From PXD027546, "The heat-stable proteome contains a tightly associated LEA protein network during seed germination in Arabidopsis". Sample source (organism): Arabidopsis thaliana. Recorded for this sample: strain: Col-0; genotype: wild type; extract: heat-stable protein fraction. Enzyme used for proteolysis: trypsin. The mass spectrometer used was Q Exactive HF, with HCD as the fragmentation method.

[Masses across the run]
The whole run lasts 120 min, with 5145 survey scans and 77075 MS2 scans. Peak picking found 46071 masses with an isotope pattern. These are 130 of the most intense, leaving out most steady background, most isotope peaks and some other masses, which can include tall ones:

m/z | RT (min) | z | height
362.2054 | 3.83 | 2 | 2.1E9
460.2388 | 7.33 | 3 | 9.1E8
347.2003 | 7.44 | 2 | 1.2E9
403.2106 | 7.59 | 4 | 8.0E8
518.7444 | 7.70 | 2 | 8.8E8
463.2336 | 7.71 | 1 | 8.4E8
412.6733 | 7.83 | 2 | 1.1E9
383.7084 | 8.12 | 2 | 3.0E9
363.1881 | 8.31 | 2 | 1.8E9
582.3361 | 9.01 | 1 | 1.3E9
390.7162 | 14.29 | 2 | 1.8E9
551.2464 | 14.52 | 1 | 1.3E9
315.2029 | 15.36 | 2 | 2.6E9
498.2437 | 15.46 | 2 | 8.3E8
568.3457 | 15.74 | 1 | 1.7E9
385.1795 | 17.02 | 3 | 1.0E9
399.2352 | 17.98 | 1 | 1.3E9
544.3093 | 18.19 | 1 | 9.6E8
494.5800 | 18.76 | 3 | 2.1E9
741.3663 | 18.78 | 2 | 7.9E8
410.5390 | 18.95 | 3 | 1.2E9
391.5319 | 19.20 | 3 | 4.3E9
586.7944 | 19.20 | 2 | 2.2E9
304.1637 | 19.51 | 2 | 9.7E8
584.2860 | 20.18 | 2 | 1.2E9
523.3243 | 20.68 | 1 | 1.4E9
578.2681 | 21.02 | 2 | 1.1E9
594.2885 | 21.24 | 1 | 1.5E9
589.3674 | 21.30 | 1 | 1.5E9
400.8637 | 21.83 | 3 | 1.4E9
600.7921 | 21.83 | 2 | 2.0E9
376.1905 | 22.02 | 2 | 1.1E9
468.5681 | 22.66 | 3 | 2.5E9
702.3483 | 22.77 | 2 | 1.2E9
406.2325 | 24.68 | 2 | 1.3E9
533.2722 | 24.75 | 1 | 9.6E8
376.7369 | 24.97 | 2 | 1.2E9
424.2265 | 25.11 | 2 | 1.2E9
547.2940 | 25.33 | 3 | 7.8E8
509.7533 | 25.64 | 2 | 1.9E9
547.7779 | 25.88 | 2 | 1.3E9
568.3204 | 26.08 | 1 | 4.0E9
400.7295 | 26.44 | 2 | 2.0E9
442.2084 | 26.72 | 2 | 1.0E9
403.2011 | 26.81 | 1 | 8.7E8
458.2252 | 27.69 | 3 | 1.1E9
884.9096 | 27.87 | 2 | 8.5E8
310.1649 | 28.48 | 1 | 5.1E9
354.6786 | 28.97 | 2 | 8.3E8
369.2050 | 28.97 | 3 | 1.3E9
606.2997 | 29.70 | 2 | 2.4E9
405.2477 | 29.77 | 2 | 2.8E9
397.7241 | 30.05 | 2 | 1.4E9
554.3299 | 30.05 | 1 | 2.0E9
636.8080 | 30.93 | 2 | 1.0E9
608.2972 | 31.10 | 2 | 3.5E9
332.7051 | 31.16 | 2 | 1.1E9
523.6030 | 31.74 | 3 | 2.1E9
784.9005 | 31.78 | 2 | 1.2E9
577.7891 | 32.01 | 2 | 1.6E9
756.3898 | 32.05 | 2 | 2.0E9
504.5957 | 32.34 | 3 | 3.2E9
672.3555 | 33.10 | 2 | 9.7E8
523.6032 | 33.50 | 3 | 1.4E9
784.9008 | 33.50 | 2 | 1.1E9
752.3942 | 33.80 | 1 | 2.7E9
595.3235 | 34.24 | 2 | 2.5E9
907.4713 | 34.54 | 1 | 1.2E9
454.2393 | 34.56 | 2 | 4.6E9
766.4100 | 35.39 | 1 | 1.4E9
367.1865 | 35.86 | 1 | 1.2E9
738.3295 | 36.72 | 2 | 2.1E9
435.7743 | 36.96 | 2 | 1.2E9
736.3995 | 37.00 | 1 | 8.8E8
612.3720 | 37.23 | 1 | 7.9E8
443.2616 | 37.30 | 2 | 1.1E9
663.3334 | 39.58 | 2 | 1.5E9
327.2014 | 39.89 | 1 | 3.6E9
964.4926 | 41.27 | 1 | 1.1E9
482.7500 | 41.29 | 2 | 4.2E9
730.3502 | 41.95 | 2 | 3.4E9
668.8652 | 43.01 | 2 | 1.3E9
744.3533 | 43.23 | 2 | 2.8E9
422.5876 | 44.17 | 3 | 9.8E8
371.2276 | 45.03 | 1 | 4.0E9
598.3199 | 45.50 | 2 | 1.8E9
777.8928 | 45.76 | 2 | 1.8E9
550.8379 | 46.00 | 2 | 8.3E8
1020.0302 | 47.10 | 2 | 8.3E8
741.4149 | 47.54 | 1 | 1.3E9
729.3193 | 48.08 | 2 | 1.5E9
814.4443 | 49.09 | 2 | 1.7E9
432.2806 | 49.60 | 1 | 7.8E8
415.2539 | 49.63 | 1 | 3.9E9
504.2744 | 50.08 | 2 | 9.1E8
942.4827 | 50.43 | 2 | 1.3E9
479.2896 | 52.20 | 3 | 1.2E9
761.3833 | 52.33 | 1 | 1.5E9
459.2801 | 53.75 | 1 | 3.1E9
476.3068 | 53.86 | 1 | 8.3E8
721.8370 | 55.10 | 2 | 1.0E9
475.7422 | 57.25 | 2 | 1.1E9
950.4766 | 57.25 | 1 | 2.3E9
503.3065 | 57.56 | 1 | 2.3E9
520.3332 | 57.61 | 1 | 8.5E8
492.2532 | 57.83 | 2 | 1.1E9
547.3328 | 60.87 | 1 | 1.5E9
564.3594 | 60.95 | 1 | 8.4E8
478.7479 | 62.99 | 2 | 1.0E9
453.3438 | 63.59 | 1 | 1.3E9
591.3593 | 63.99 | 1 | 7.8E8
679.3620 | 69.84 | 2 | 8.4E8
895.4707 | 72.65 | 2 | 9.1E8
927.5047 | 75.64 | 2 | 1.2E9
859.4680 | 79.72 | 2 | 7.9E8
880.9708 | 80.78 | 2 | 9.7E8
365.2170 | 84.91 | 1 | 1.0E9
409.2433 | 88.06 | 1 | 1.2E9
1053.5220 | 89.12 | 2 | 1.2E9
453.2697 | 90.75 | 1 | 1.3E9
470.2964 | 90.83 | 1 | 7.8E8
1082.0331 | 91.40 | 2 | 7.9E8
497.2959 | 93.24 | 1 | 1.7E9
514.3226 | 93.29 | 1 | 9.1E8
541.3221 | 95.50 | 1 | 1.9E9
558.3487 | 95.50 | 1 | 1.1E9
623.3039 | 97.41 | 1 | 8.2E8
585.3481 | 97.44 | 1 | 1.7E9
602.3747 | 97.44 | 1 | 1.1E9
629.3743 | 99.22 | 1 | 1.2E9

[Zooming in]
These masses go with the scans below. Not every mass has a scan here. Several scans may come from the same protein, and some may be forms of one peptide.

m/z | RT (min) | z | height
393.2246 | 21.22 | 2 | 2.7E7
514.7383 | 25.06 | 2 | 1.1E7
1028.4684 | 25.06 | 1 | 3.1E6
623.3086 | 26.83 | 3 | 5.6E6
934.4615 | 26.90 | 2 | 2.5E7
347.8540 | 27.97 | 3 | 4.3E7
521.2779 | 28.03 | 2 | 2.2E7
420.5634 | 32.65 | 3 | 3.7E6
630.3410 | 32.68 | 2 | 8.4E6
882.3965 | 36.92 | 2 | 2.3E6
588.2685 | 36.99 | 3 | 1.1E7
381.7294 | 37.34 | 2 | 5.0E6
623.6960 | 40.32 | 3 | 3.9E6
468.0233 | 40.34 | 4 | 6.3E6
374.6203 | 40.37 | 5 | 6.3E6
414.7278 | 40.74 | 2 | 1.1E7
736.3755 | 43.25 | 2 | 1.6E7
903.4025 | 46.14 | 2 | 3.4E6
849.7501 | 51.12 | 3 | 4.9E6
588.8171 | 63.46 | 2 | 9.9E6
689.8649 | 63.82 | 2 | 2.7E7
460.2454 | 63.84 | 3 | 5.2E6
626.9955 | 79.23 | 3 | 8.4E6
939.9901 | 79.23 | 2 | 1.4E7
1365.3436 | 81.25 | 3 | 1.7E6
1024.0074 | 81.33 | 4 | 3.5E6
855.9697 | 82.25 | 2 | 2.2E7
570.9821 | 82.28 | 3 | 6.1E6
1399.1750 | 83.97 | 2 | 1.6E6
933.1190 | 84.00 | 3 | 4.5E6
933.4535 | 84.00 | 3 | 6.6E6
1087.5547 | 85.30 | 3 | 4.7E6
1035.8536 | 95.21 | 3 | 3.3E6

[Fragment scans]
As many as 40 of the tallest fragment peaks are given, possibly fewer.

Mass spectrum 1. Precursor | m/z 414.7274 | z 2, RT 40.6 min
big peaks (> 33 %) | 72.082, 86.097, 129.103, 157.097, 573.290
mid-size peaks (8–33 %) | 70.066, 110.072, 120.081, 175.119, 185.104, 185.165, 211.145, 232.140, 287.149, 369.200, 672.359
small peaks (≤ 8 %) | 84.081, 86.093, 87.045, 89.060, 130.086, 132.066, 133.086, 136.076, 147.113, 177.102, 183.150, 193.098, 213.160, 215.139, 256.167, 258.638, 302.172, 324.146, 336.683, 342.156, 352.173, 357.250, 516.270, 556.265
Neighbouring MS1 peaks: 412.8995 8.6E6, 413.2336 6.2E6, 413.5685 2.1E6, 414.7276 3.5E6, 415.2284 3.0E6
Top hit: (+43.01)-LVGFHGR
Confidence: 85%
Competing matches: none
From: Jacalin-related lectin 36 (JAL36, Q9LIF8) (or a close relative)
Peak annotations: 175.119 [y1]; 232.140 [y2]; 369.200 [y3]; 516.270 [y4]; 258.638 [y4^2]; 573.290 [y5]; 287.149 [y5^2]; 672.359 [y6]; 336.683 [y6^2]; 157.097 [b1]; 256.167 [b2]; 352.173 [y3-NH3]; 556.265 [y5-NH3]; 129.103 [a1]; 342.156 [internal GFH]; 72.082 [imm(V)]; 86.097 [imm(L/I)]; 110.072 [imm(H)]; 120.081 [imm(F)]

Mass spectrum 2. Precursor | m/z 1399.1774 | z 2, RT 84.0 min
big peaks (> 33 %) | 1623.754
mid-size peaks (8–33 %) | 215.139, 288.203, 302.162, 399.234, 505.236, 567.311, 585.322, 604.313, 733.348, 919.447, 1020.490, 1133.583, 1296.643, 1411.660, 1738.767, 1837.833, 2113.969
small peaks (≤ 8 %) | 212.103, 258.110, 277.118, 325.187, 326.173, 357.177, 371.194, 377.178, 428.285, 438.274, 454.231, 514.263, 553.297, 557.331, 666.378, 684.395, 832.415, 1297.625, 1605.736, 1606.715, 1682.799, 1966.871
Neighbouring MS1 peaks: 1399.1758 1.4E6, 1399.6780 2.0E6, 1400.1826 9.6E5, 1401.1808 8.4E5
Top hit: TLLGAEVFEVDPDDYITSVEVQSDR
Confidence: 99%
Competing matches: none
From: Jacalin-related lectin 36 (JAL36, Q9LIF8)
Peak annotations: 377.178 [y3]; 505.236 [y4]; 604.313 [y5]; 733.348 [y6]; 832.415 [y7]; 919.447 [y8]; 1020.490 [y9]; 1133.583 [y10]; 1296.643 [y11]; 1411.660 [y12]; 1623.754 [y14]; 1738.767 [y15]; 1837.833 [y16]; 1966.871 [y17]; 2113.969 [y18]; 215.139 [b2]; 585.322 [b6]; 684.395 [b7]; 1605.736 [y14-H2O]; 1606.715 [y14-NH3]; 438.274 [b5-H2O]; 567.311 [b6-H2O]; 666.378 [b7-H2O]; 557.331 [a6]; 258.110 [internal GAE]; 277.118 [internal FE]; 357.177 [internal EVQ]; 371.194 [internal LGAE]

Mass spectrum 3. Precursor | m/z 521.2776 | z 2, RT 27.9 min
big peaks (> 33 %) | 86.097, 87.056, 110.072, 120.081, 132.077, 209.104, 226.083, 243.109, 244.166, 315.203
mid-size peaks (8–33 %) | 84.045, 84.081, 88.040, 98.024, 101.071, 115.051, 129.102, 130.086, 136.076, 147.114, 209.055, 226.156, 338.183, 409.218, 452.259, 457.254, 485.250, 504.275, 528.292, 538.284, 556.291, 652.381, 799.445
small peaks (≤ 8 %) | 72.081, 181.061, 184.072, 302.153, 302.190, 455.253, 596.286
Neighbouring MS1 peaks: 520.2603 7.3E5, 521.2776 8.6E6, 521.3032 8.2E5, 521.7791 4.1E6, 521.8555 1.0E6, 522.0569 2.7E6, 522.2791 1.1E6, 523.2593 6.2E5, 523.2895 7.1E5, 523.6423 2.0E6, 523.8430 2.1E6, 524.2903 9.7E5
Top hit: NQFSIHAPK
Confidence: 99%
Competing matches: none
From: Jacalin-related lectin 36 (JAL36, Q9LIF8)
Peak annotations: 147.114 [y1]; 244.166 [y2]; 315.203 [y3]; 452.259 [y4]; 652.381 [y6]; 799.445 [y7]; 243.109 [b2]; 129.102 [y1-H2O]; 130.086 [y1-NH3]; 226.156 [y2-H2O]; 455.253 [y8-H2O^2]; 226.083 [b2-NH3]; 87.056 [a1]; 209.104 [internal HA]; 338.183 [internal SIH]; 409.218 [internal SIHA]; 485.250 [internal FSIH]; 84.045 [imm(Q-NH3)]; 84.081 [imm(K-NH3)]; 86.097 [imm(L/I)]; 101.071 [imm(Q)]; 110.072 [imm(H)]; 120.081 [imm(F)]

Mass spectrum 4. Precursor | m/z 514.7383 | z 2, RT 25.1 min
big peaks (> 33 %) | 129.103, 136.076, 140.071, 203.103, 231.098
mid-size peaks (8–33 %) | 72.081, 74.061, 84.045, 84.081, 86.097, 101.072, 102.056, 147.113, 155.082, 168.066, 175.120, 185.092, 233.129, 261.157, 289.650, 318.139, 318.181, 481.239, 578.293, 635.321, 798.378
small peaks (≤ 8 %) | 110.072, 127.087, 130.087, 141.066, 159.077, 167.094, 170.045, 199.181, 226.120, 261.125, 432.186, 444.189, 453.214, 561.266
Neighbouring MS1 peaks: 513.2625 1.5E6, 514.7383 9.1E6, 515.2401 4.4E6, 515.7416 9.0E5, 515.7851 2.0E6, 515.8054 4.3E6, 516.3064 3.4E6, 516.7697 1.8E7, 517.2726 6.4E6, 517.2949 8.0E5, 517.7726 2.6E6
Top hit: TEYGPYGNK
Confidence: 99%
Competing matches: none
From: Jacalin-related lectin 36 (JAL36, Q9LIF8)
Peak annotations: 147.113 [y1]; 261.157 [y2]; 318.181 [y3]; 481.239 [y4]; 578.293 [y5]; 289.650 [y5^2]; 635.321 [y6]; 798.378 [y7]; 231.098 [b2]; 129.103 [y1-H2O]; 130.087 [y1-NH3]; 561.266 [y5-NH3]; 74.061 [a1]; 203.103 [a2]; 127.087 [internal GP-CO]; 155.082 [internal GP]; 233.129 [internal PY-CO]; 261.125 [internal PY]; 432.186 [internal PYGN]; 84.045 [imm(E-H2O)]; 84.081 [imm(K-NH3)]; 102.056 [imm(E)]; 136.076 [imm(Y)]

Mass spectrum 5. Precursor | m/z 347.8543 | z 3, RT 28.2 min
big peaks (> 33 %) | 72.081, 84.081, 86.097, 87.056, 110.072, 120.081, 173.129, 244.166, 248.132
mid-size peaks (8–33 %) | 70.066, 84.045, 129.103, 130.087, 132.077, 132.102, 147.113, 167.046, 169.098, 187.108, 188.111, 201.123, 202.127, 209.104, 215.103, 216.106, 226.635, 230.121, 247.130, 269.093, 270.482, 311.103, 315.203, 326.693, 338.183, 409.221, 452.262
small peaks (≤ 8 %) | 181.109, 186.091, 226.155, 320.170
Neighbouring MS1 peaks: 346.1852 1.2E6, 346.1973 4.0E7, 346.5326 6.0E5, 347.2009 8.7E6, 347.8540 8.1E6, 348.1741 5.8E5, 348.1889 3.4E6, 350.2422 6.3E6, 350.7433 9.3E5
The same neutral mass as scan 3, in a different charge state and at about the same time. Recurring here: scan 3's y1, y2, y3 and y4.
Top hit: NQFSIHAPK
Confidence: 99%
Competing matches: none
From: Jacalin-related lectin 36 (JAL36, Q9LIF8)
Peak annotations: 147.113 [y1]; 244.166 [y2]; 315.203 [y3]; 452.262 [y4]; 226.635 [y4^2]; 326.693 [y6^2]; 129.103 [y1-H2O]; 130.087 [y1-NH3]; 226.155 [y2-H2O]; 87.056 [a1]; 320.170 [internal SIH-H2O]; 338.183 [internal SIH]; 409.221 [internal SIHA]; 70.066 [imm(P)]; 84.045 [imm(Q-NH3)]; 84.081 [imm(K-NH3)]; 86.097 [imm(L/I)]; 110.072 [imm(H)]; 120.081 [imm(F)]

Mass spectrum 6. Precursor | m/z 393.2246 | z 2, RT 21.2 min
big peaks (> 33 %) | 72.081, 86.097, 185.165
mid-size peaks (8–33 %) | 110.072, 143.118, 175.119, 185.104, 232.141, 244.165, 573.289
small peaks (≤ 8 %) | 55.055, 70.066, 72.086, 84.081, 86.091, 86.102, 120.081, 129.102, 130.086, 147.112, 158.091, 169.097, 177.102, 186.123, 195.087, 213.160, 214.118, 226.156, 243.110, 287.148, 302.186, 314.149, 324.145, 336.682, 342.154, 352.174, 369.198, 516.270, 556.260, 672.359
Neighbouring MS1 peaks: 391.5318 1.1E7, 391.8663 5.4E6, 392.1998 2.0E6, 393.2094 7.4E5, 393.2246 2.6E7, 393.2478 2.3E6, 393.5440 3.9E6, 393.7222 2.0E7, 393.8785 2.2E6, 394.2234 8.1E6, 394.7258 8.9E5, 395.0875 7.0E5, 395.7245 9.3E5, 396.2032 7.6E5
Relative to scan 1, this peptide measures about 43.01 Da lighter. Recurring here: scan 1's y1, y2, y3, y4, y5, y5^2, y6 and y6^2. Shifted by that mass: that scan's b2 to 213.160.
Top hit: LVGFHGR
Confidence: 95%
Competing matches: none
From: Jacalin-related lectin 36 (JAL36, Q9LIF8) (or a close relative)
Peak annotations: 175.119 [y1]; 232.141 [y2]; 369.198 [y3]; 516.270 [y4]; 573.289 [y5]; 287.148 [y5^2]; 672.359 [y6]; 336.682 [y6^2]; 213.160 [b2]; 158.091 [y1-NH3]; 352.174 [y3-NH3]; 556.260 [y5-NH3]; 185.165 [a2]; 195.087 [internal HG]; 342.154 [internal GFH]; 72.081 [imm(V)]; 86.097 [imm(L/I)]; 110.072 [imm(H)]; 120.081 [imm(F)]

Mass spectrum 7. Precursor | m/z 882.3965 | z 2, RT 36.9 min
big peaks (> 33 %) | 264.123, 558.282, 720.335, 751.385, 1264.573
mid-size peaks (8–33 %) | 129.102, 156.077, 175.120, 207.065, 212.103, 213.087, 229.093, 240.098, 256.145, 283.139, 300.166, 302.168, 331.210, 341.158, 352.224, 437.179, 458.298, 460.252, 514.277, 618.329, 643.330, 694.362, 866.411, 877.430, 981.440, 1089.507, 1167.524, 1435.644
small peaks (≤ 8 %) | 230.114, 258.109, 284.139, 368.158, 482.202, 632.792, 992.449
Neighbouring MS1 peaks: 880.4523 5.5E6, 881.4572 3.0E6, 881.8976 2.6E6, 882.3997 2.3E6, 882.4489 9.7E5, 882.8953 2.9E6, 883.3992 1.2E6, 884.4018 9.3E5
Top hit: GGNVGNPWDDGPHEGVR at M+1
Confidence: 98%
Competing matches: none
From: Jacalin-related lectin 36 (JAL36, Q9LIF8)
Peak annotations: 175.120 [y1]; 331.210 [y3]; 460.252 [y4]; 694.362 [y6]; 751.385 [y7]; 866.411 [y8]; 981.440 [y9]; 1167.524 [y10]; 1264.573 [y11]; 632.792 [y11^2]; 1435.644 [y13]; 229.093 [b3]; 368.158 [b5-NH3]; 482.202 [b6-NH3]

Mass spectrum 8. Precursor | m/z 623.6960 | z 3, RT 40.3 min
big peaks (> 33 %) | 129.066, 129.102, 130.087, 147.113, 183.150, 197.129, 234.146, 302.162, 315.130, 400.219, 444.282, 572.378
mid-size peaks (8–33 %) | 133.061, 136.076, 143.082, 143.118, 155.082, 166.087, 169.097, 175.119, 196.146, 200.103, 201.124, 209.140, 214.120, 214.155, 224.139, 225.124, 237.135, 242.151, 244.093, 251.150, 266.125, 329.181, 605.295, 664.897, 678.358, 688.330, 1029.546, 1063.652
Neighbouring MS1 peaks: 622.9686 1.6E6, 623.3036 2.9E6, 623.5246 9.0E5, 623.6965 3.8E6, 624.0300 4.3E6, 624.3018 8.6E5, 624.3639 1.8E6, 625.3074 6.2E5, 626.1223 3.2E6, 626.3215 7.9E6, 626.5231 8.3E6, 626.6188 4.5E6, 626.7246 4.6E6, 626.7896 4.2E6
Top hit: AGADIIHQVGVHVKPISK
Confidence: 99%
Competing matches: none
From: Jacalin-related lectin 36 (JAL36, Q9LIF8)
Peak annotations: 147.113 [y1]; 234.146 [y2]; 444.282 [y4]; 572.378 [y5]; 1063.652 [y10]; 664.897 [y12^2]; 129.066 [b2]; 200.103 [b3]; 315.130 [b4]; 678.358 [b7]; 129.102 [y1-H2O]; 130.087 [y1-NH3]; 244.093 [internal GAD]

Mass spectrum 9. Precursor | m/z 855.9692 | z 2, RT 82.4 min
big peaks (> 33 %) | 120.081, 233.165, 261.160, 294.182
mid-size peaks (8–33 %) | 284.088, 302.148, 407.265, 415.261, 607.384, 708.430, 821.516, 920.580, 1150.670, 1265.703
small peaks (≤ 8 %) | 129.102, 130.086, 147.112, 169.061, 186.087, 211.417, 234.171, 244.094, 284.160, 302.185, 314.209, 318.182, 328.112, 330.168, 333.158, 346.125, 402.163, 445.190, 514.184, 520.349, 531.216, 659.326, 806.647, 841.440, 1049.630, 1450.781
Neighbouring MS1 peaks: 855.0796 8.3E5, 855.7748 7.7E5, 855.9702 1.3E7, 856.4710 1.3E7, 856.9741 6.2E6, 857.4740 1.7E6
Top hit: IFGQDTEVITSLIFK
Confidence: 99%
Competing matches: none
From: Jacalin-related lectin 36 (JAL36, Q9LIF8)
Peak annotations: 147.112 [y1]; 294.182 [y2]; 407.265 [y3]; 520.349 [y4]; 607.384 [y5]; 708.430 [y6]; 821.516 [y7]; 920.580 [y8]; 1049.630 [y9]; 1150.670 [y10]; 1265.703 [y11]; 1450.781 [y13]; 261.160 [b2]; 318.182 [b3]; 129.102 [y1-H2O]; 130.086 [y1-NH3]; 233.165 [a2]; 186.087 [internal GQ]; 244.094 [internal QD]; 314.209 [internal VIT]; 328.112 [internal DTE-H2O]; 330.168 [internal TEV]; 333.158 [internal FGQ]; 346.125 [internal DTE]; 402.163 [internal GQDT]; 445.190 [internal DTEV]; 120.081 [imm(F)]; 234.171 [a2 isotope]

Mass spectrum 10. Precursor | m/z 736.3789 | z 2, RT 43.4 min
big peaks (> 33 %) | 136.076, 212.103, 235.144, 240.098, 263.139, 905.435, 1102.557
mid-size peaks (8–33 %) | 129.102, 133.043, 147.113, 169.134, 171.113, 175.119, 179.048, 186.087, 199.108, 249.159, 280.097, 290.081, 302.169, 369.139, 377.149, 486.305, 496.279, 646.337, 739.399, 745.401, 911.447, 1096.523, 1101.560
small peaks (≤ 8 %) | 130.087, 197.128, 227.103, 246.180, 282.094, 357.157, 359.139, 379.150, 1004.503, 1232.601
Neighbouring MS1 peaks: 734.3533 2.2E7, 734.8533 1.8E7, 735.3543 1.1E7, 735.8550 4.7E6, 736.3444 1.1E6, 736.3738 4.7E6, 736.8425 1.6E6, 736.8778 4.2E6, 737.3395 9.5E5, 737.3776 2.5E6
Top hit: VYIGQGDSGVSYVK
Confidence: 99%
Competing matches: none
From: Jacalin-related lectin 36 (JAL36, Q9LIF8)
Peak annotations: 147.113 [y1]; 246.180 [y2]; 496.279 [y4]; 739.399 [y7]; 911.447 [y9]; 1096.523 [y11]; 263.139 [b2]; 129.102 [y1-H2O]; 130.087 [y1-NH3]; 235.144 [a2]; 136.076 [imm(Y)]

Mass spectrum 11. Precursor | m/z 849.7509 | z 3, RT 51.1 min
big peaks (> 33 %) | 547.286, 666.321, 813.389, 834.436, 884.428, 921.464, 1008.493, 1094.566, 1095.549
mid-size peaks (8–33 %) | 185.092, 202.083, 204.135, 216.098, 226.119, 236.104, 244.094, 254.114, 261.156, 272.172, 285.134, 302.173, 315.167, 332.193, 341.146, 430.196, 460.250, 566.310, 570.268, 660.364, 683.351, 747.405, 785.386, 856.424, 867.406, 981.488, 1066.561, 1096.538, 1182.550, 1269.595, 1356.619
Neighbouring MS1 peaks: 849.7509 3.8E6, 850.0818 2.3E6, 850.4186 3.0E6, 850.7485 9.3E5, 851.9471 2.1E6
Top hit: NSIDVHFAPLPSSSSSSSSLSQANK
Confidence: 99%
Competing matches: none
From: Jacalin-related lectin 36 (JAL36, Q9LIF8)
Peak annotations: 261.156 [y2]; 332.193 [y3]; 460.250 [y4]; 547.286 [y5]; 660.364 [y6]; 747.405 [y7]; 834.436 [y8]; 921.464 [y9]; 1008.493 [y10]; 1095.549 [y11]; 1182.550 [y12]; 1269.595 [y13]; 1356.619 [y14]; 202.083 [b2]; 315.167 [b3]; 430.196 [b4]; 666.321 [b6]; 813.389 [b7]; 884.428 [b8]; 981.488 [b9]; 1094.566 [b10]; 683.351 [b13^2]; 867.406 [b8-NH3]; 185.092 [internal PS]; 216.098 [internal SQ]; 285.134 [internal HF]

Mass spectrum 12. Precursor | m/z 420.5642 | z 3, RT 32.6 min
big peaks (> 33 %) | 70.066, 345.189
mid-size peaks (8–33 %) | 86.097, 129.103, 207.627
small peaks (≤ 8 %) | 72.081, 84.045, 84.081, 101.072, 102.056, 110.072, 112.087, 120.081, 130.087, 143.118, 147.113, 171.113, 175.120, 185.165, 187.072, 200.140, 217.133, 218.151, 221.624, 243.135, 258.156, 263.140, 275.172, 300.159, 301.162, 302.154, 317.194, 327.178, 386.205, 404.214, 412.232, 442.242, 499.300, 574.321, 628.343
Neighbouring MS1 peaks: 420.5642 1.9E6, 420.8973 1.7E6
Top hit: RTSPPFGLEGAK
Confidence: 99%
Competing matches: none
From: Jacalin-related lectin 36 (JAL36, Q9LIF8)
Peak annotations: 147.113 [y1]; 218.151 [y2]; 275.172 [y3]; 404.214 [y4]; 574.321 [y6]; 258.156 [b2]; 345.189 [b3]; 442.242 [b4]; 221.624 [b4^2]; 129.103 [y1-H2O]; 130.087 [y1-NH3]; 200.140 [y2-H2O]; 386.205 [y4-H2O]; 327.178 [b3-H2O]; 317.194 [a3]; 143.118 [internal GL-CO]; 171.113 [internal GL]; 187.072 [internal EG]; 243.135 [internal LE]; 300.159 [internal GLE]; 70.066 [imm(P)]; 84.045 [imm(E-H2O)]; 84.081 [imm(K-NH3)]; 86.097 [imm(L/I)]; 102.056 [imm(E)]; 112.087 [imm(R-NH3)]; 120.081 [imm(F)]

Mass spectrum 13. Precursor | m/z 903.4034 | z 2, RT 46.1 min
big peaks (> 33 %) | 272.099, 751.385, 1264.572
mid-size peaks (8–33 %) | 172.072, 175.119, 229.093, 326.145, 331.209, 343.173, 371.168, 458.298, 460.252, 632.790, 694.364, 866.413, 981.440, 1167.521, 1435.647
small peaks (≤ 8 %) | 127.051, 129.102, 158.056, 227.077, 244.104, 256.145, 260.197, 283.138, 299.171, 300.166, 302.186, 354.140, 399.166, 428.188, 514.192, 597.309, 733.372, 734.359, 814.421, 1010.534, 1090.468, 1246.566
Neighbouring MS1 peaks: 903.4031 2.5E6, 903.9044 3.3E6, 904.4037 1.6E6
Top hit: (+43.01)-GGNVGNPWDDGPHEGVR
Confidence: 85%
Competing matches: none
From: Jacalin-related lectin 36 (JAL36, Q9LIF8)
Peak annotations: 175.119 [y1]; 331.209 [y3]; 460.252 [y4]; 597.309 [y5]; 694.364 [y6]; 751.385 [y7]; 866.413 [y8]; 981.440 [y9]; 1167.521 [y10]; 1264.572 [y11]; 632.790 [y11^2]; 1435.647 [y13]; 158.056 [b2]; 272.099 [b3]; 371.168 [b4]; 428.188 [b5]; 733.372 [y7-H2O]; 734.359 [y7-NH3]; 1246.566 [y11-H2O]; 354.140 [b4-NH3]; 244.104 [a3]; 343.173 [a4]; 172.072 [internal GN]; 399.166 [internal PWD]; 514.192 [internal PWDD]

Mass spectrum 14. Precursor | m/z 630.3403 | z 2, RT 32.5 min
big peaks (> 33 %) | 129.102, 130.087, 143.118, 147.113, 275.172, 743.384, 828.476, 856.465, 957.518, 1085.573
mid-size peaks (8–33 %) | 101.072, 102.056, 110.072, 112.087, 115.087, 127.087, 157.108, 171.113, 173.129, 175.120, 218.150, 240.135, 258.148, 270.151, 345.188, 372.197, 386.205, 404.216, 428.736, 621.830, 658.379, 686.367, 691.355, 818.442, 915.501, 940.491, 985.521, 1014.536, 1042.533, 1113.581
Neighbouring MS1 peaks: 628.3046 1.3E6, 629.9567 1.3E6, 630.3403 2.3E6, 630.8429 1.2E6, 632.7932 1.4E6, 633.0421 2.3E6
Same neutral mass as scan 12, in a different charge state and at about the same time. Recurring here: scan 12's b3, y1, y2, y3 and y4.
Top hit: RTSPPFGLEGAK
Confidence: 99%
Competing matches: none
From: Jacalin-related lectin 36 (JAL36, Q9LIF8)
Peak annotations: 147.113 [y1]; 218.150 [y2]; 275.172 [y3]; 404.216 [y4]; 818.442 [y8]; 915.501 [y9]; 345.188 [b3]; 686.367 [b6]; 743.384 [b7]; 372.197 [b7^2]; 856.465 [b8]; 428.736 [b8^2]; 985.521 [b9]; 1042.533 [b10]; 1113.581 [b11]; 129.102 [y1-H2O]; 130.087 [y1-NH3]; 258.148 [y3-NH3]; 386.205 [y4-H2O]; 1085.573 [y11-H2O]; 828.476 [a8]; 957.518 [a9]; 1014.536 [a10]; 621.830 [precursor-NH3^2]; 143.118 [internal GL-CO]; 171.113 [internal GL]; 102.056 [imm(E)]; 112.087 [imm(R-NH3)]

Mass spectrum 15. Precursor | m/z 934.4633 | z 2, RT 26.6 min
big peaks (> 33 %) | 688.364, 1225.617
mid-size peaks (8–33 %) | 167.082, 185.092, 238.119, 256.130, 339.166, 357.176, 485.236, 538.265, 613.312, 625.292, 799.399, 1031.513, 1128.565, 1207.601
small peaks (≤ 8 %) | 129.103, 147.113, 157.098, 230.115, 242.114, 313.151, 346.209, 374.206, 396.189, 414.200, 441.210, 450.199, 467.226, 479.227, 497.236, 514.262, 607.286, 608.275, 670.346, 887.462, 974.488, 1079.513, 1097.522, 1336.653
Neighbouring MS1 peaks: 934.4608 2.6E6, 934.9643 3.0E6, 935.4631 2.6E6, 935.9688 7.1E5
Top hit: GTPSATQPPGSAQPTGSAGAK
Confidence: 99%
Competing matches: none
From: Jacalin-related lectin 36 (JAL36, Q9LIF8)
Peak annotations: 147.113 [y1]; 346.209 [y4]; 688.364 [y8]; 887.462 [y10]; 974.488 [y11]; 1031.513 [y12]; 1128.565 [y13]; 1225.617 [y14]; 613.312 [y14^2]; 256.130 [b3]; 414.200 [b5]; 129.103 [y1-H2O]; 670.346 [y8-H2O]; 799.399 [y9-NH3]; 1207.601 [y14-H2O]; 1336.653 [y15-NH3]; 238.119 [b3-H2O]; 396.189 [b5-H2O]; 497.236 [b6-H2O]; 625.292 [b7-H2O]; 157.098 [internal PS-CO]; 167.082 [internal PS-H2O]; 185.092 [internal PS]; 230.115 [internal TQ]; 242.114 [internal PGS]; 313.151 [internal PGSA]; 339.166 [internal PPGS]; 357.176 [internal TPSA]; 441.210 [internal PGSAQ]; 485.236 [internal PSATQ]; 538.265 [internal PPGSAQ]

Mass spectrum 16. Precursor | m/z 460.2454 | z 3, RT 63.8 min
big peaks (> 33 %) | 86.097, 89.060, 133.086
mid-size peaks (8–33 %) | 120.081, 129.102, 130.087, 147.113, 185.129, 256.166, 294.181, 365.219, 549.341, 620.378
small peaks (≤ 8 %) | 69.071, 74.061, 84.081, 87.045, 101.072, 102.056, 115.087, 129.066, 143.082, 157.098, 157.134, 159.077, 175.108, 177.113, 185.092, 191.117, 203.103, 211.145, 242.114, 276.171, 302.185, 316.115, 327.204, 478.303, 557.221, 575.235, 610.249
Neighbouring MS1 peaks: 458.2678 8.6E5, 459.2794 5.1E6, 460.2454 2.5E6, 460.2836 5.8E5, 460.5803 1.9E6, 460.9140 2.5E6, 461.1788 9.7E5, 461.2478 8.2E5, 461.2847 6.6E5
Top hit: TTGAEDAIAALAFK
Confidence: 99%
Competing matches: none
From: Jacalin-related lectin 36 (JAL36, Q9LIF8)
Peak annotations: 147.113 [y1]; 74.061 [y1^2]; 294.181 [y2]; 365.219 [y3]; 478.303 [y4]; 549.341 [y5]; 620.378 [y6]; 203.103 [b2]; 575.235 [b6]; 129.102 [y1-H2O]; 130.087 [y1-NH3]; 276.171 [y2-H2O]; 185.092 [b2-H2O]; 242.114 [b3-H2O]; 557.221 [b6-H2O]; 175.108 [a2]; 101.072 [internal GA-CO]; 115.087 [internal AA-CO]; 129.066 [internal GA]; 143.082 [internal AA]; 157.134 [internal AI-CO]; 159.077 [internal TG]; 185.129 [internal AI]; 256.166 [internal AIA]; 316.115 [internal AED]; 327.204 [internal AIAA]; 84.081 [imm(K-NH3)]; 86.097 [imm(L/I)]; 102.056 [imm(E)]; 120.081 [imm(F)]

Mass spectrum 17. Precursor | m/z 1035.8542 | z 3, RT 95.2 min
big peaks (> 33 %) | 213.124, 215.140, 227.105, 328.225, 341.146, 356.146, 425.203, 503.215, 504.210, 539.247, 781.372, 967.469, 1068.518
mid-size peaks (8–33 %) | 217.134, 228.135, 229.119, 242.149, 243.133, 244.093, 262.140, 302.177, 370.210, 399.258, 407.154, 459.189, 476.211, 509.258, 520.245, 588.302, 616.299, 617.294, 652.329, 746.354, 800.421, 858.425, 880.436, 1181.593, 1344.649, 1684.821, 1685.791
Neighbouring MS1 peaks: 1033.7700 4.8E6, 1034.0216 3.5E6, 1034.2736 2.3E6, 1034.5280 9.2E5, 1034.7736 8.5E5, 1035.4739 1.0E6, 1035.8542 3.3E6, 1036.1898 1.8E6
Top hit: TLLAPEEFLLEYPNEYITSVELNYDK at M+2
Confidence: 99%
Competing matches: none
From: Jacalin-related lectin 36 (JAL36, Q9LIF8)
Peak annotations: 262.140 [y2]; 425.203 [y3]; 539.247 [y4]; 652.329 [y5]; 781.372 [y6]; 880.436 [y7]; 967.469 [y8]; 1068.518 [y9]; 1181.593 [y10]; 1344.649 [y11]; 1684.821 [y14]; 215.140 [b2]; 328.225 [b3]; 399.258 [b4]; 228.135 [internal LN]; 229.119 [internal VE]; 243.133 [internal LE]; 244.093 [internal NE]; 341.146 [internal PNE]; 356.146 [internal PEE]; 407.154 [internal NEY]; 503.215 [internal PEEF]; 504.210 [internal EYPN]; 616.299 [internal PEEFL]; 617.294 [internal PNEYI]

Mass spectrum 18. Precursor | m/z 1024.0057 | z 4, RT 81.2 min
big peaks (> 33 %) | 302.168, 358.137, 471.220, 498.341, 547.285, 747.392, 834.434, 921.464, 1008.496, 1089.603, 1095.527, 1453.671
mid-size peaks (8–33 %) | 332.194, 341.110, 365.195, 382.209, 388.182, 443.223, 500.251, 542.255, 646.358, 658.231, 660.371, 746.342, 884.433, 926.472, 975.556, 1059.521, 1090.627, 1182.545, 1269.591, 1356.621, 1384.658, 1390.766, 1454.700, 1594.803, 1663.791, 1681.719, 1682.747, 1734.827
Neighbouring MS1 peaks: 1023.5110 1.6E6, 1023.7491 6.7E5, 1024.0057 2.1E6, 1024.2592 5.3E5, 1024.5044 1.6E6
Top hit: DNQIAGFQGISSNVLNSIDVHFAPLPSSSSSSSSLSQANK at M+2
Confidence: 85%
Competing matches: none
From: Jacalin-related lectin 36 (JAL36, Q9LIF8)
Peak annotations: 332.194 [y3]; 547.285 [y5]; 660.371 [y6]; 747.392 [y7]; 834.434 [y8]; 921.464 [y9]; 1008.496 [y10]; 1095.527 [y11]; 1182.545 [y12]; 1269.591 [y13]; 1356.621 [y14]; 1453.671 [y15]; 1663.791 [y17]; 1734.827 [y18]; 1059.521 [y21^2]; 358.137 [b3]; 471.220 [b4]; 542.255 [b5]; 746.342 [b7]; 443.223 [y4-NH3]; 365.195 [y7-H2O^2]; 341.110 [b3-NH3]; 388.182 [internal SSNV]

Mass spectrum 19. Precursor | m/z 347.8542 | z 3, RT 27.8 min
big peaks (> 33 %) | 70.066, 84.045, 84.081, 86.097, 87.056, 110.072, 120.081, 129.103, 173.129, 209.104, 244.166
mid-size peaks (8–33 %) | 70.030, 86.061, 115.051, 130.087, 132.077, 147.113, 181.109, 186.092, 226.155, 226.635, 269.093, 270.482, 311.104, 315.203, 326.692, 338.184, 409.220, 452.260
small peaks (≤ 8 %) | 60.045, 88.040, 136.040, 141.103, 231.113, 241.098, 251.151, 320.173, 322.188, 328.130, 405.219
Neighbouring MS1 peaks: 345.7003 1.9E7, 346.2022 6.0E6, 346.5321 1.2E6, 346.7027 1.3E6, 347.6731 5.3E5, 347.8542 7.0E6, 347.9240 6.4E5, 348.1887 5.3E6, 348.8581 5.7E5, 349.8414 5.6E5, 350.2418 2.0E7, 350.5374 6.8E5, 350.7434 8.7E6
Same neutral mass as scan 3, in a different charge state and at about the same time. Shared peaks include that scan's y1, y2, y3 and y4.
Top hit: NQFSIHAPK
Confidence: 99%
Competing matches: none
From: Jacalin-related lectin 36 (JAL36, Q9LIF8)
Peak annotations: 147.113 [y1]; 244.166 [y2]; 315.203 [y3]; 452.260 [y4]; 226.635 [y4^2]; 326.692 [y6^2]; 129.103 [y1-H2O]; 130.087 [y1-NH3]; 226.155 [y2-H2O]; 87.056 [a1]; 181.109 [internal HA-CO]; 209.104 [internal HA]; 251.151 [internal IH]; 320.173 [internal SIH-H2O]; 322.188 [internal IHA]; 338.184 [internal SIH]; 409.220 [internal SIHA]; 60.045 [imm(S)]; 70.066 [imm(P)]; 84.045 [imm(Q-NH3)]; 84.081 [imm(K-NH3)]; 86.097 [imm(L/I)]; 110.072 [imm(H)]; 120.081 [imm(F)]

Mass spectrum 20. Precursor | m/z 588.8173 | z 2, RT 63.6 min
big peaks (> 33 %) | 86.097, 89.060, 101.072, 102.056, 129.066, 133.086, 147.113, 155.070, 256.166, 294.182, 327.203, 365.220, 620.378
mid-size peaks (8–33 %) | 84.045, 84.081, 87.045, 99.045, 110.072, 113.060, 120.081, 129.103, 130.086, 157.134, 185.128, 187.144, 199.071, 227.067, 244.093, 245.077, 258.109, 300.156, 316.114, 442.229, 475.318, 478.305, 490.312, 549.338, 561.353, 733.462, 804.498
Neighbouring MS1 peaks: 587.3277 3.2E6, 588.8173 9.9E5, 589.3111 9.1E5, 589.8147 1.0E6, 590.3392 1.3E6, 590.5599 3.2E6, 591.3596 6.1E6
Against scan 16, this peptide measures about 202.09 Da lighter. Recurring here: scan 16's y1, y2, y3, y4, y5 and y6.
Top hit: GAEDAIAALAFK
Confidence: 99%
Competing matches: none
From: Jacalin-related lectin 36 (JAL36, Q9LIF8)
Peak annotations: 147.113 [y1]; 294.182 [y2]; 365.220 [y3]; 478.305 [y4]; 549.338 [y5]; 620.378 [y6]; 733.462 [y7]; 804.498 [y8]; 129.066 [b2]; 258.109 [b3]; 129.103 [y1-H2O]; 130.086 [y1-NH3]; 101.072 [a2]; 157.134 [internal AI-CO]; 185.128 [internal AI]; 227.067 [internal ED-H2O]; 245.077 [internal ED]; 256.166 [internal AIA]; 300.156 [internal DAI]; 316.114 [internal AED]; 327.203 [internal AIAA]; 84.045 [imm(E-H2O)]; 84.081 [imm(K-NH3)]; 86.097 [imm(L/I)]; 102.056 [imm(E)]; 120.081 [imm(F)]

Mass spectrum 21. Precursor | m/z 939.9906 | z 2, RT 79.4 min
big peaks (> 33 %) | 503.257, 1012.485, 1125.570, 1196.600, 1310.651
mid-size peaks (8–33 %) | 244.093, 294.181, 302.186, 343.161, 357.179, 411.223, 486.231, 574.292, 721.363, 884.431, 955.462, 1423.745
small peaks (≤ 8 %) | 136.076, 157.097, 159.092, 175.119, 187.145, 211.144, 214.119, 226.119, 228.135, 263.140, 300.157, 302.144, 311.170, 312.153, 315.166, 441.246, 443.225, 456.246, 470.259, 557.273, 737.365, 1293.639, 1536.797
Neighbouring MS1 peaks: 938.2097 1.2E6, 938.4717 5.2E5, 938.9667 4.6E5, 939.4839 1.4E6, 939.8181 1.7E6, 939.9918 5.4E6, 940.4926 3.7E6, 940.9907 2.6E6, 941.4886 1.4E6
Top hit: VGGELLNALGAYFAPSSGR
Confidence: 99%
Competing matches: none
From: Jacalin-related lectin 36 (JAL36, Q9LIF8)
Peak annotations: 175.119 [y1]; 503.257 [y5]; 574.292 [y6]; 721.363 [y7]; 884.431 [y8]; 955.462 [y9]; 1012.485 [y10]; 1125.570 [y11]; 1196.600 [y12]; 1310.651 [y13]; 1423.745 [y14]; 157.097 [b2]; 214.119 [b3]; 343.161 [b4]; 456.246 [b5]; 302.144 [y3-NH3]; 486.231 [y5-NH3]; 557.273 [y6-NH3]; 315.166 [a4]; 228.135 [internal LN]; 244.093 [internal GGE]; 300.157 [internal GEL]; 357.179 [internal GGEL]; 470.259 [internal ELLN]; 136.076 [imm(Y)]

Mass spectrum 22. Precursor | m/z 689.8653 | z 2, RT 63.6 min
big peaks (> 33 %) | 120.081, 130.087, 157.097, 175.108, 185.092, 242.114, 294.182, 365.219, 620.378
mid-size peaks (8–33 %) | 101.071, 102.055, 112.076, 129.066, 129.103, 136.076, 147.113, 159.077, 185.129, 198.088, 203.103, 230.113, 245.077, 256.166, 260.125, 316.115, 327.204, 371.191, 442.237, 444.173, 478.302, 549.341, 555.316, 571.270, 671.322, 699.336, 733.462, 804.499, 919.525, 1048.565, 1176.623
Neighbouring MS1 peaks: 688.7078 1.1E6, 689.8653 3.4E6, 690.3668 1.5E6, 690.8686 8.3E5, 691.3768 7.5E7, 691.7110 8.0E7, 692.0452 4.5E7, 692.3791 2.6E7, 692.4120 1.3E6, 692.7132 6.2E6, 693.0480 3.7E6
Same neutral mass as scan 16, in a different charge state and at about the same time. Recurring here: scan 16's b2, y1, y2, y3, y4, y5 and y6.
Top hit: TTGAEDAIAALAFK
Confidence: 99%
Competing matches: none
From: Jacalin-related lectin 36 (JAL36, Q9LIF8)
Peak annotations: 147.113 [y1]; 294.182 [y2]; 365.219 [y3]; 478.302 [y4]; 549.341 [y5]; 620.378 [y6]; 733.462 [y7]; 804.499 [y8]; 919.525 [y9]; 1048.565 [y10]; 1176.623 [y12]; 203.103 [b2]; 260.125 [b3]; 129.103 [y1-H2O]; 130.087 [y1-NH3]; 185.092 [b2-H2O]; 242.114 [b3-H2O]; 175.108 [a2]; 101.071 [internal GA-CO]; 129.066 [internal GA]; 159.077 [internal TG]; 185.129 [internal AI]; 230.113 [internal TGA]; 245.077 [internal ED]; 256.166 [internal AIA]; 316.115 [internal AED]; 327.204 [internal AIAA]; 371.191 [internal DAIA]; 102.055 [imm(E)]; 120.081 [imm(F)]

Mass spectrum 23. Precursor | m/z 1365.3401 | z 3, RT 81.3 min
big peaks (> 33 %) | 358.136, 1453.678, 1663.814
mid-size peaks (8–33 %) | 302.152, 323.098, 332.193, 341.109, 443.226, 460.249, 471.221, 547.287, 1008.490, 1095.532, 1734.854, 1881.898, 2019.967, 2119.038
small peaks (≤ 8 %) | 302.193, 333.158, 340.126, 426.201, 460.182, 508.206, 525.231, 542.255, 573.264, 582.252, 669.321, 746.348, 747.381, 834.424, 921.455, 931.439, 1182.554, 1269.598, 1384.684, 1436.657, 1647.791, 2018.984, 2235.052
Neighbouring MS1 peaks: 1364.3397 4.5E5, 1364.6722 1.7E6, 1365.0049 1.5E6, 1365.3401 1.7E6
Top hit: DNQIAGFQGISSNVLNSIDVHFAPLPSSSSSSSSLSQANK at M+3
Confidence: 85%
Competing matches: none
From: Jacalin-related lectin 36 (JAL36, Q9LIF8)
Peak annotations: 332.193 [y3]; 460.249 [y4]; 547.287 [y5]; 834.424 [y8]; 921.455 [y9]; 1008.490 [y10]; 1095.532 [y11]; 1182.554 [y12]; 1269.598 [y13]; 1453.678 [y15]; 1663.814 [y17]; 1734.854 [y18]; 1881.898 [y19]; 2018.984 [y20]; 358.136 [b3]; 471.221 [b4]; 542.255 [b5]; 746.348 [b7]; 931.439 [b9]; 443.226 [y4-NH3]; 1436.657 [y15-NH3]; 340.126 [b3-H2O]; 341.109 [b3-NH3]; 525.231 [b5-NH3]; 582.252 [b6-NH3]; 333.158 [internal GFQ]

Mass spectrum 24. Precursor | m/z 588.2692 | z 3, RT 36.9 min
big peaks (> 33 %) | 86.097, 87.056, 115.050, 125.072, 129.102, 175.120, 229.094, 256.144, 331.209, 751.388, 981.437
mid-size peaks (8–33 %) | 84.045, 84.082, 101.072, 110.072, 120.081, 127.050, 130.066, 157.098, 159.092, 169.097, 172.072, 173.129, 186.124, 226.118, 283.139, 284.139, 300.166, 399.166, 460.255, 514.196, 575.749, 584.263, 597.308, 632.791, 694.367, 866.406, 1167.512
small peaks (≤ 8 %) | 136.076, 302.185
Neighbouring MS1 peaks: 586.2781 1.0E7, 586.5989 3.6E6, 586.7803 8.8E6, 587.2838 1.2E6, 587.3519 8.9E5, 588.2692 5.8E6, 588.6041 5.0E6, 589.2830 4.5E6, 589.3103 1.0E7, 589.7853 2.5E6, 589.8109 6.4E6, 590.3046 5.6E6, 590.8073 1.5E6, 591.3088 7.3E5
Against scan 13, this peptide measures about 43.01 Da lighter. The peaks in common include scan 13's y4, y5, y6, y7, y8, y9, y10 and y11^2. Moved by the same mass: scan 13's b2 to 115.050, b3 to 229.094.
Top hit: GGNVGNPWDDGPHEGVR
Confidence: 99%
Competing matches: none
From: Jacalin-related lectin 36 (JAL36, Q9LIF8)
Peak annotations: 175.120 [y1]; 331.209 [y3]; 460.255 [y4]; 597.308 [y5]; 694.367 [y6]; 751.388 [y7]; 866.406 [y8]; 981.437 [y9]; 1167.512 [y10]; 584.263 [y10^2]; 632.791 [y11^2]; 115.050 [b2]; 229.094 [b3]; 575.749 [y10-NH3^2]; 87.056 [a2]; 129.102 [internal VG-CO]; 157.098 [internal VG]; 172.072 [internal GN]; 256.144 [internal PW-CO]; 284.139 [internal PW]; 399.166 [internal PWD]; 514.196 [internal PWDD]; 84.045 [imm(E-H2O)]; 110.072 [imm(H)]; 159.092 [imm(W)]

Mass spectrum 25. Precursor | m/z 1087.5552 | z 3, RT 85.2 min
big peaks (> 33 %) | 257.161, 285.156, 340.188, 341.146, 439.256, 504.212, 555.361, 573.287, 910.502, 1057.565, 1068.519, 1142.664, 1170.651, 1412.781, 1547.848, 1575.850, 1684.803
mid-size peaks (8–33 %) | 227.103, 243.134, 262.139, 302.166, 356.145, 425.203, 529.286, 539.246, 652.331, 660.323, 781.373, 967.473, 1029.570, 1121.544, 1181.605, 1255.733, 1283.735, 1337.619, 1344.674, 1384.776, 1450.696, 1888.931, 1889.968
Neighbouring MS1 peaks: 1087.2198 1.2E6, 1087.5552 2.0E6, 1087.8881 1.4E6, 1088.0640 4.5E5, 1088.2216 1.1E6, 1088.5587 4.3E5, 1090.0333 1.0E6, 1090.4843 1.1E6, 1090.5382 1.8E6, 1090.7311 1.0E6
Top hit: RTLLAPEEFLLEYPNEYITSVELNYDK at M+1
Confidence: 99%
Competing matches: none
From: Jacalin-related lectin 36 (JAL36, Q9LIF8)
Peak annotations: 262.139 [y2]; 425.203 [y3]; 539.246 [y4]; 652.331 [y5]; 781.373 [y6]; 967.473 [y8]; 1068.519 [y9]; 1181.605 [y10]; 1344.674 [y11]; 1684.803 [y14]; 555.361 [b5]; 910.502 [b8]; 1057.565 [b9]; 529.286 [b9^2]; 1170.651 [b10]; 1283.735 [b11]; 1412.781 [b12]; 1575.850 [b13]; 1029.570 [a9]; 1142.664 [a10]; 1255.733 [a11]; 1384.776 [a12]; 1547.848 [a13]; 227.103 [internal PE]; 243.134 [internal LE]; 341.146 [internal PNE]; 356.145 [internal PEE]; 504.212 [internal EYPN]

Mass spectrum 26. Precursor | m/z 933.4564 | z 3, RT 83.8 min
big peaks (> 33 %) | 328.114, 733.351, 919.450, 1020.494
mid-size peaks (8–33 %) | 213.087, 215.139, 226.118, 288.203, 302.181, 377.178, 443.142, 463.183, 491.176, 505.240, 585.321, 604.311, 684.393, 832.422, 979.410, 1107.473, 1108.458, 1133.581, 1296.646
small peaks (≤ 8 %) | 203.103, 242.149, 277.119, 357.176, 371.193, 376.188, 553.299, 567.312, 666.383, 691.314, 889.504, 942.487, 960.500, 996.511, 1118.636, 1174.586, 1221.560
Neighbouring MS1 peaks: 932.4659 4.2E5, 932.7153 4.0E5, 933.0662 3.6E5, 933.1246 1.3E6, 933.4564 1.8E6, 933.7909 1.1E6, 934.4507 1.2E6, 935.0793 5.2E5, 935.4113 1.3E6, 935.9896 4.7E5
Top hit: TLLGAEVFEVDPDDYITSVEVQSDR at M+1
Confidence: 99%
Competing matches: none
From: Jacalin-related lectin 36 (JAL36, Q9LIF8)
Peak annotations: 377.178 [y3]; 505.240 [y4]; 604.311 [y5]; 733.351 [y6]; 832.422 [y7]; 919.450 [y8]; 1020.494 [y9]; 1133.581 [y10]; 1296.646 [y11]; 215.139 [b2]; 585.321 [b6]; 684.393 [b7]; 960.500 [b9]; 1174.586 [b11]; 567.312 [b6-H2O]; 666.383 [b7-H2O]; 942.487 [b9-H2O]; 213.087 [internal DP]; 242.149 [internal LGA]; 277.119 [internal FE]; 328.114 [internal DPD]; 357.176 [internal EVQ]; 371.193 [internal LGAE]; 376.188 [internal EVF]; 443.142 [internal DPDD]; 491.176 [internal PDDY]

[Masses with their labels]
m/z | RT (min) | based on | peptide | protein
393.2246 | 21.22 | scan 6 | LVGFHGR | JAL36 (or a close relative)
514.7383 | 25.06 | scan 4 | TEYGPYGNK | JAL36
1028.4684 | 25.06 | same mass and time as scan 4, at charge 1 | TEYGPYGNK | JAL36
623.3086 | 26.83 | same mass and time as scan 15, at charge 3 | GTPSATQPPGSAQPTGSAGAK | JAL36
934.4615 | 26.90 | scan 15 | GTPSATQPPGSAQPTGSAGAK | JAL36
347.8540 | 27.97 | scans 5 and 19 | NQFSIHAPK | JAL36
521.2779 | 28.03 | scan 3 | NQFSIHAPK | JAL36
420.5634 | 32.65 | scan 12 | RTSPPFGLEGAK | JAL36
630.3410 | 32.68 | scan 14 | RTSPPFGLEGAK | JAL36
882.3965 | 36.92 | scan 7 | GGNVGNPWDDGPHEGVR at M+1 | JAL36
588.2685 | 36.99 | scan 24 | GGNVGNPWDDGPHEGVR | JAL36
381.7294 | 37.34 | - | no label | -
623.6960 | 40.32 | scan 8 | AGADIIHQVGVHVKPISK | JAL36
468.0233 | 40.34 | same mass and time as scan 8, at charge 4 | AGADIIHQVGVHVKPISK | JAL36
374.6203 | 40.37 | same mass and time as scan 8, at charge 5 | AGADIIHQVGVHVKPISK | JAL36
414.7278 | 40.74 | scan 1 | (+43.01)-LVGFHGR | JAL36 (or a close relative)
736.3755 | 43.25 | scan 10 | VYIGQGDSGVSYVK | JAL36
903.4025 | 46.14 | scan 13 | (+43.01)-GGNVGNPWDDGPHEGVR | JAL36
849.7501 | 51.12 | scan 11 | NSIDVHFAPLPSSSSSSSSLSQANK | JAL36
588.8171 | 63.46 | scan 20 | GAEDAIAALAFK | JAL36
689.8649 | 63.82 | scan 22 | TTGAEDAIAALAFK | JAL36
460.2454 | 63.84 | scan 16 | TTGAEDAIAALAFK | JAL36
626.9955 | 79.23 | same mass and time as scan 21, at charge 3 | VGGELLNALGAYFAPSSGR | JAL36
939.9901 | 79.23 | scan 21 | VGGELLNALGAYFAPSSGR | JAL36
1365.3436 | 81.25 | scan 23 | DNQIAGFQGISSNVLNSIDVHFAPLPSSSSSSSSLSQANK at M+3 | JAL36
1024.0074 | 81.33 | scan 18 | DNQIAGFQGISSNVLNSIDVHFAPLPSSSSSSSSLSQANK at M+2 | JAL36
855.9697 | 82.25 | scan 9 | IFGQDTEVITSLIFK | JAL36
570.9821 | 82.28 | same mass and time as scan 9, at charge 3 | IFGQDTEVITSLIFK | JAL36
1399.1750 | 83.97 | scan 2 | TLLGAEVFEVDPDDYITSVEVQSDR | JAL36
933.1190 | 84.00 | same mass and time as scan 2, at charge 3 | TLLGAEVFEVDPDDYITSVEVQSDR | JAL36
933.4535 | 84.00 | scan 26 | TLLGAEVFEVDPDDYITSVEVQSDR at M+1 | JAL36
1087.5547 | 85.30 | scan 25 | RTLLAPEEFLLEYPNEYITSVELNYDK at M+1 | JAL36
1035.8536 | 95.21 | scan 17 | TLLAPEEFLLEYPNEYITSVELNYDK at M+2 | JAL36

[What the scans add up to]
- Scans 1, 2, 3, 4, 5, 6, 7, 8, 9, 10, 11, 12, 13, 14, 15, 16, 17, 18, 19, 20, 21, 22, 23, 24, 25 and 26: 17 peptides of Jacalin-related lectin 36 (JAL36, Q9LIF8). These scans cover residues 71-84, 88-96, 99-147, 201-240, 268-314, 320-336, 338-351, 369-395, 414-425 and 443-460 of its 460 residues. 1 of the peptides could also come from a close relative.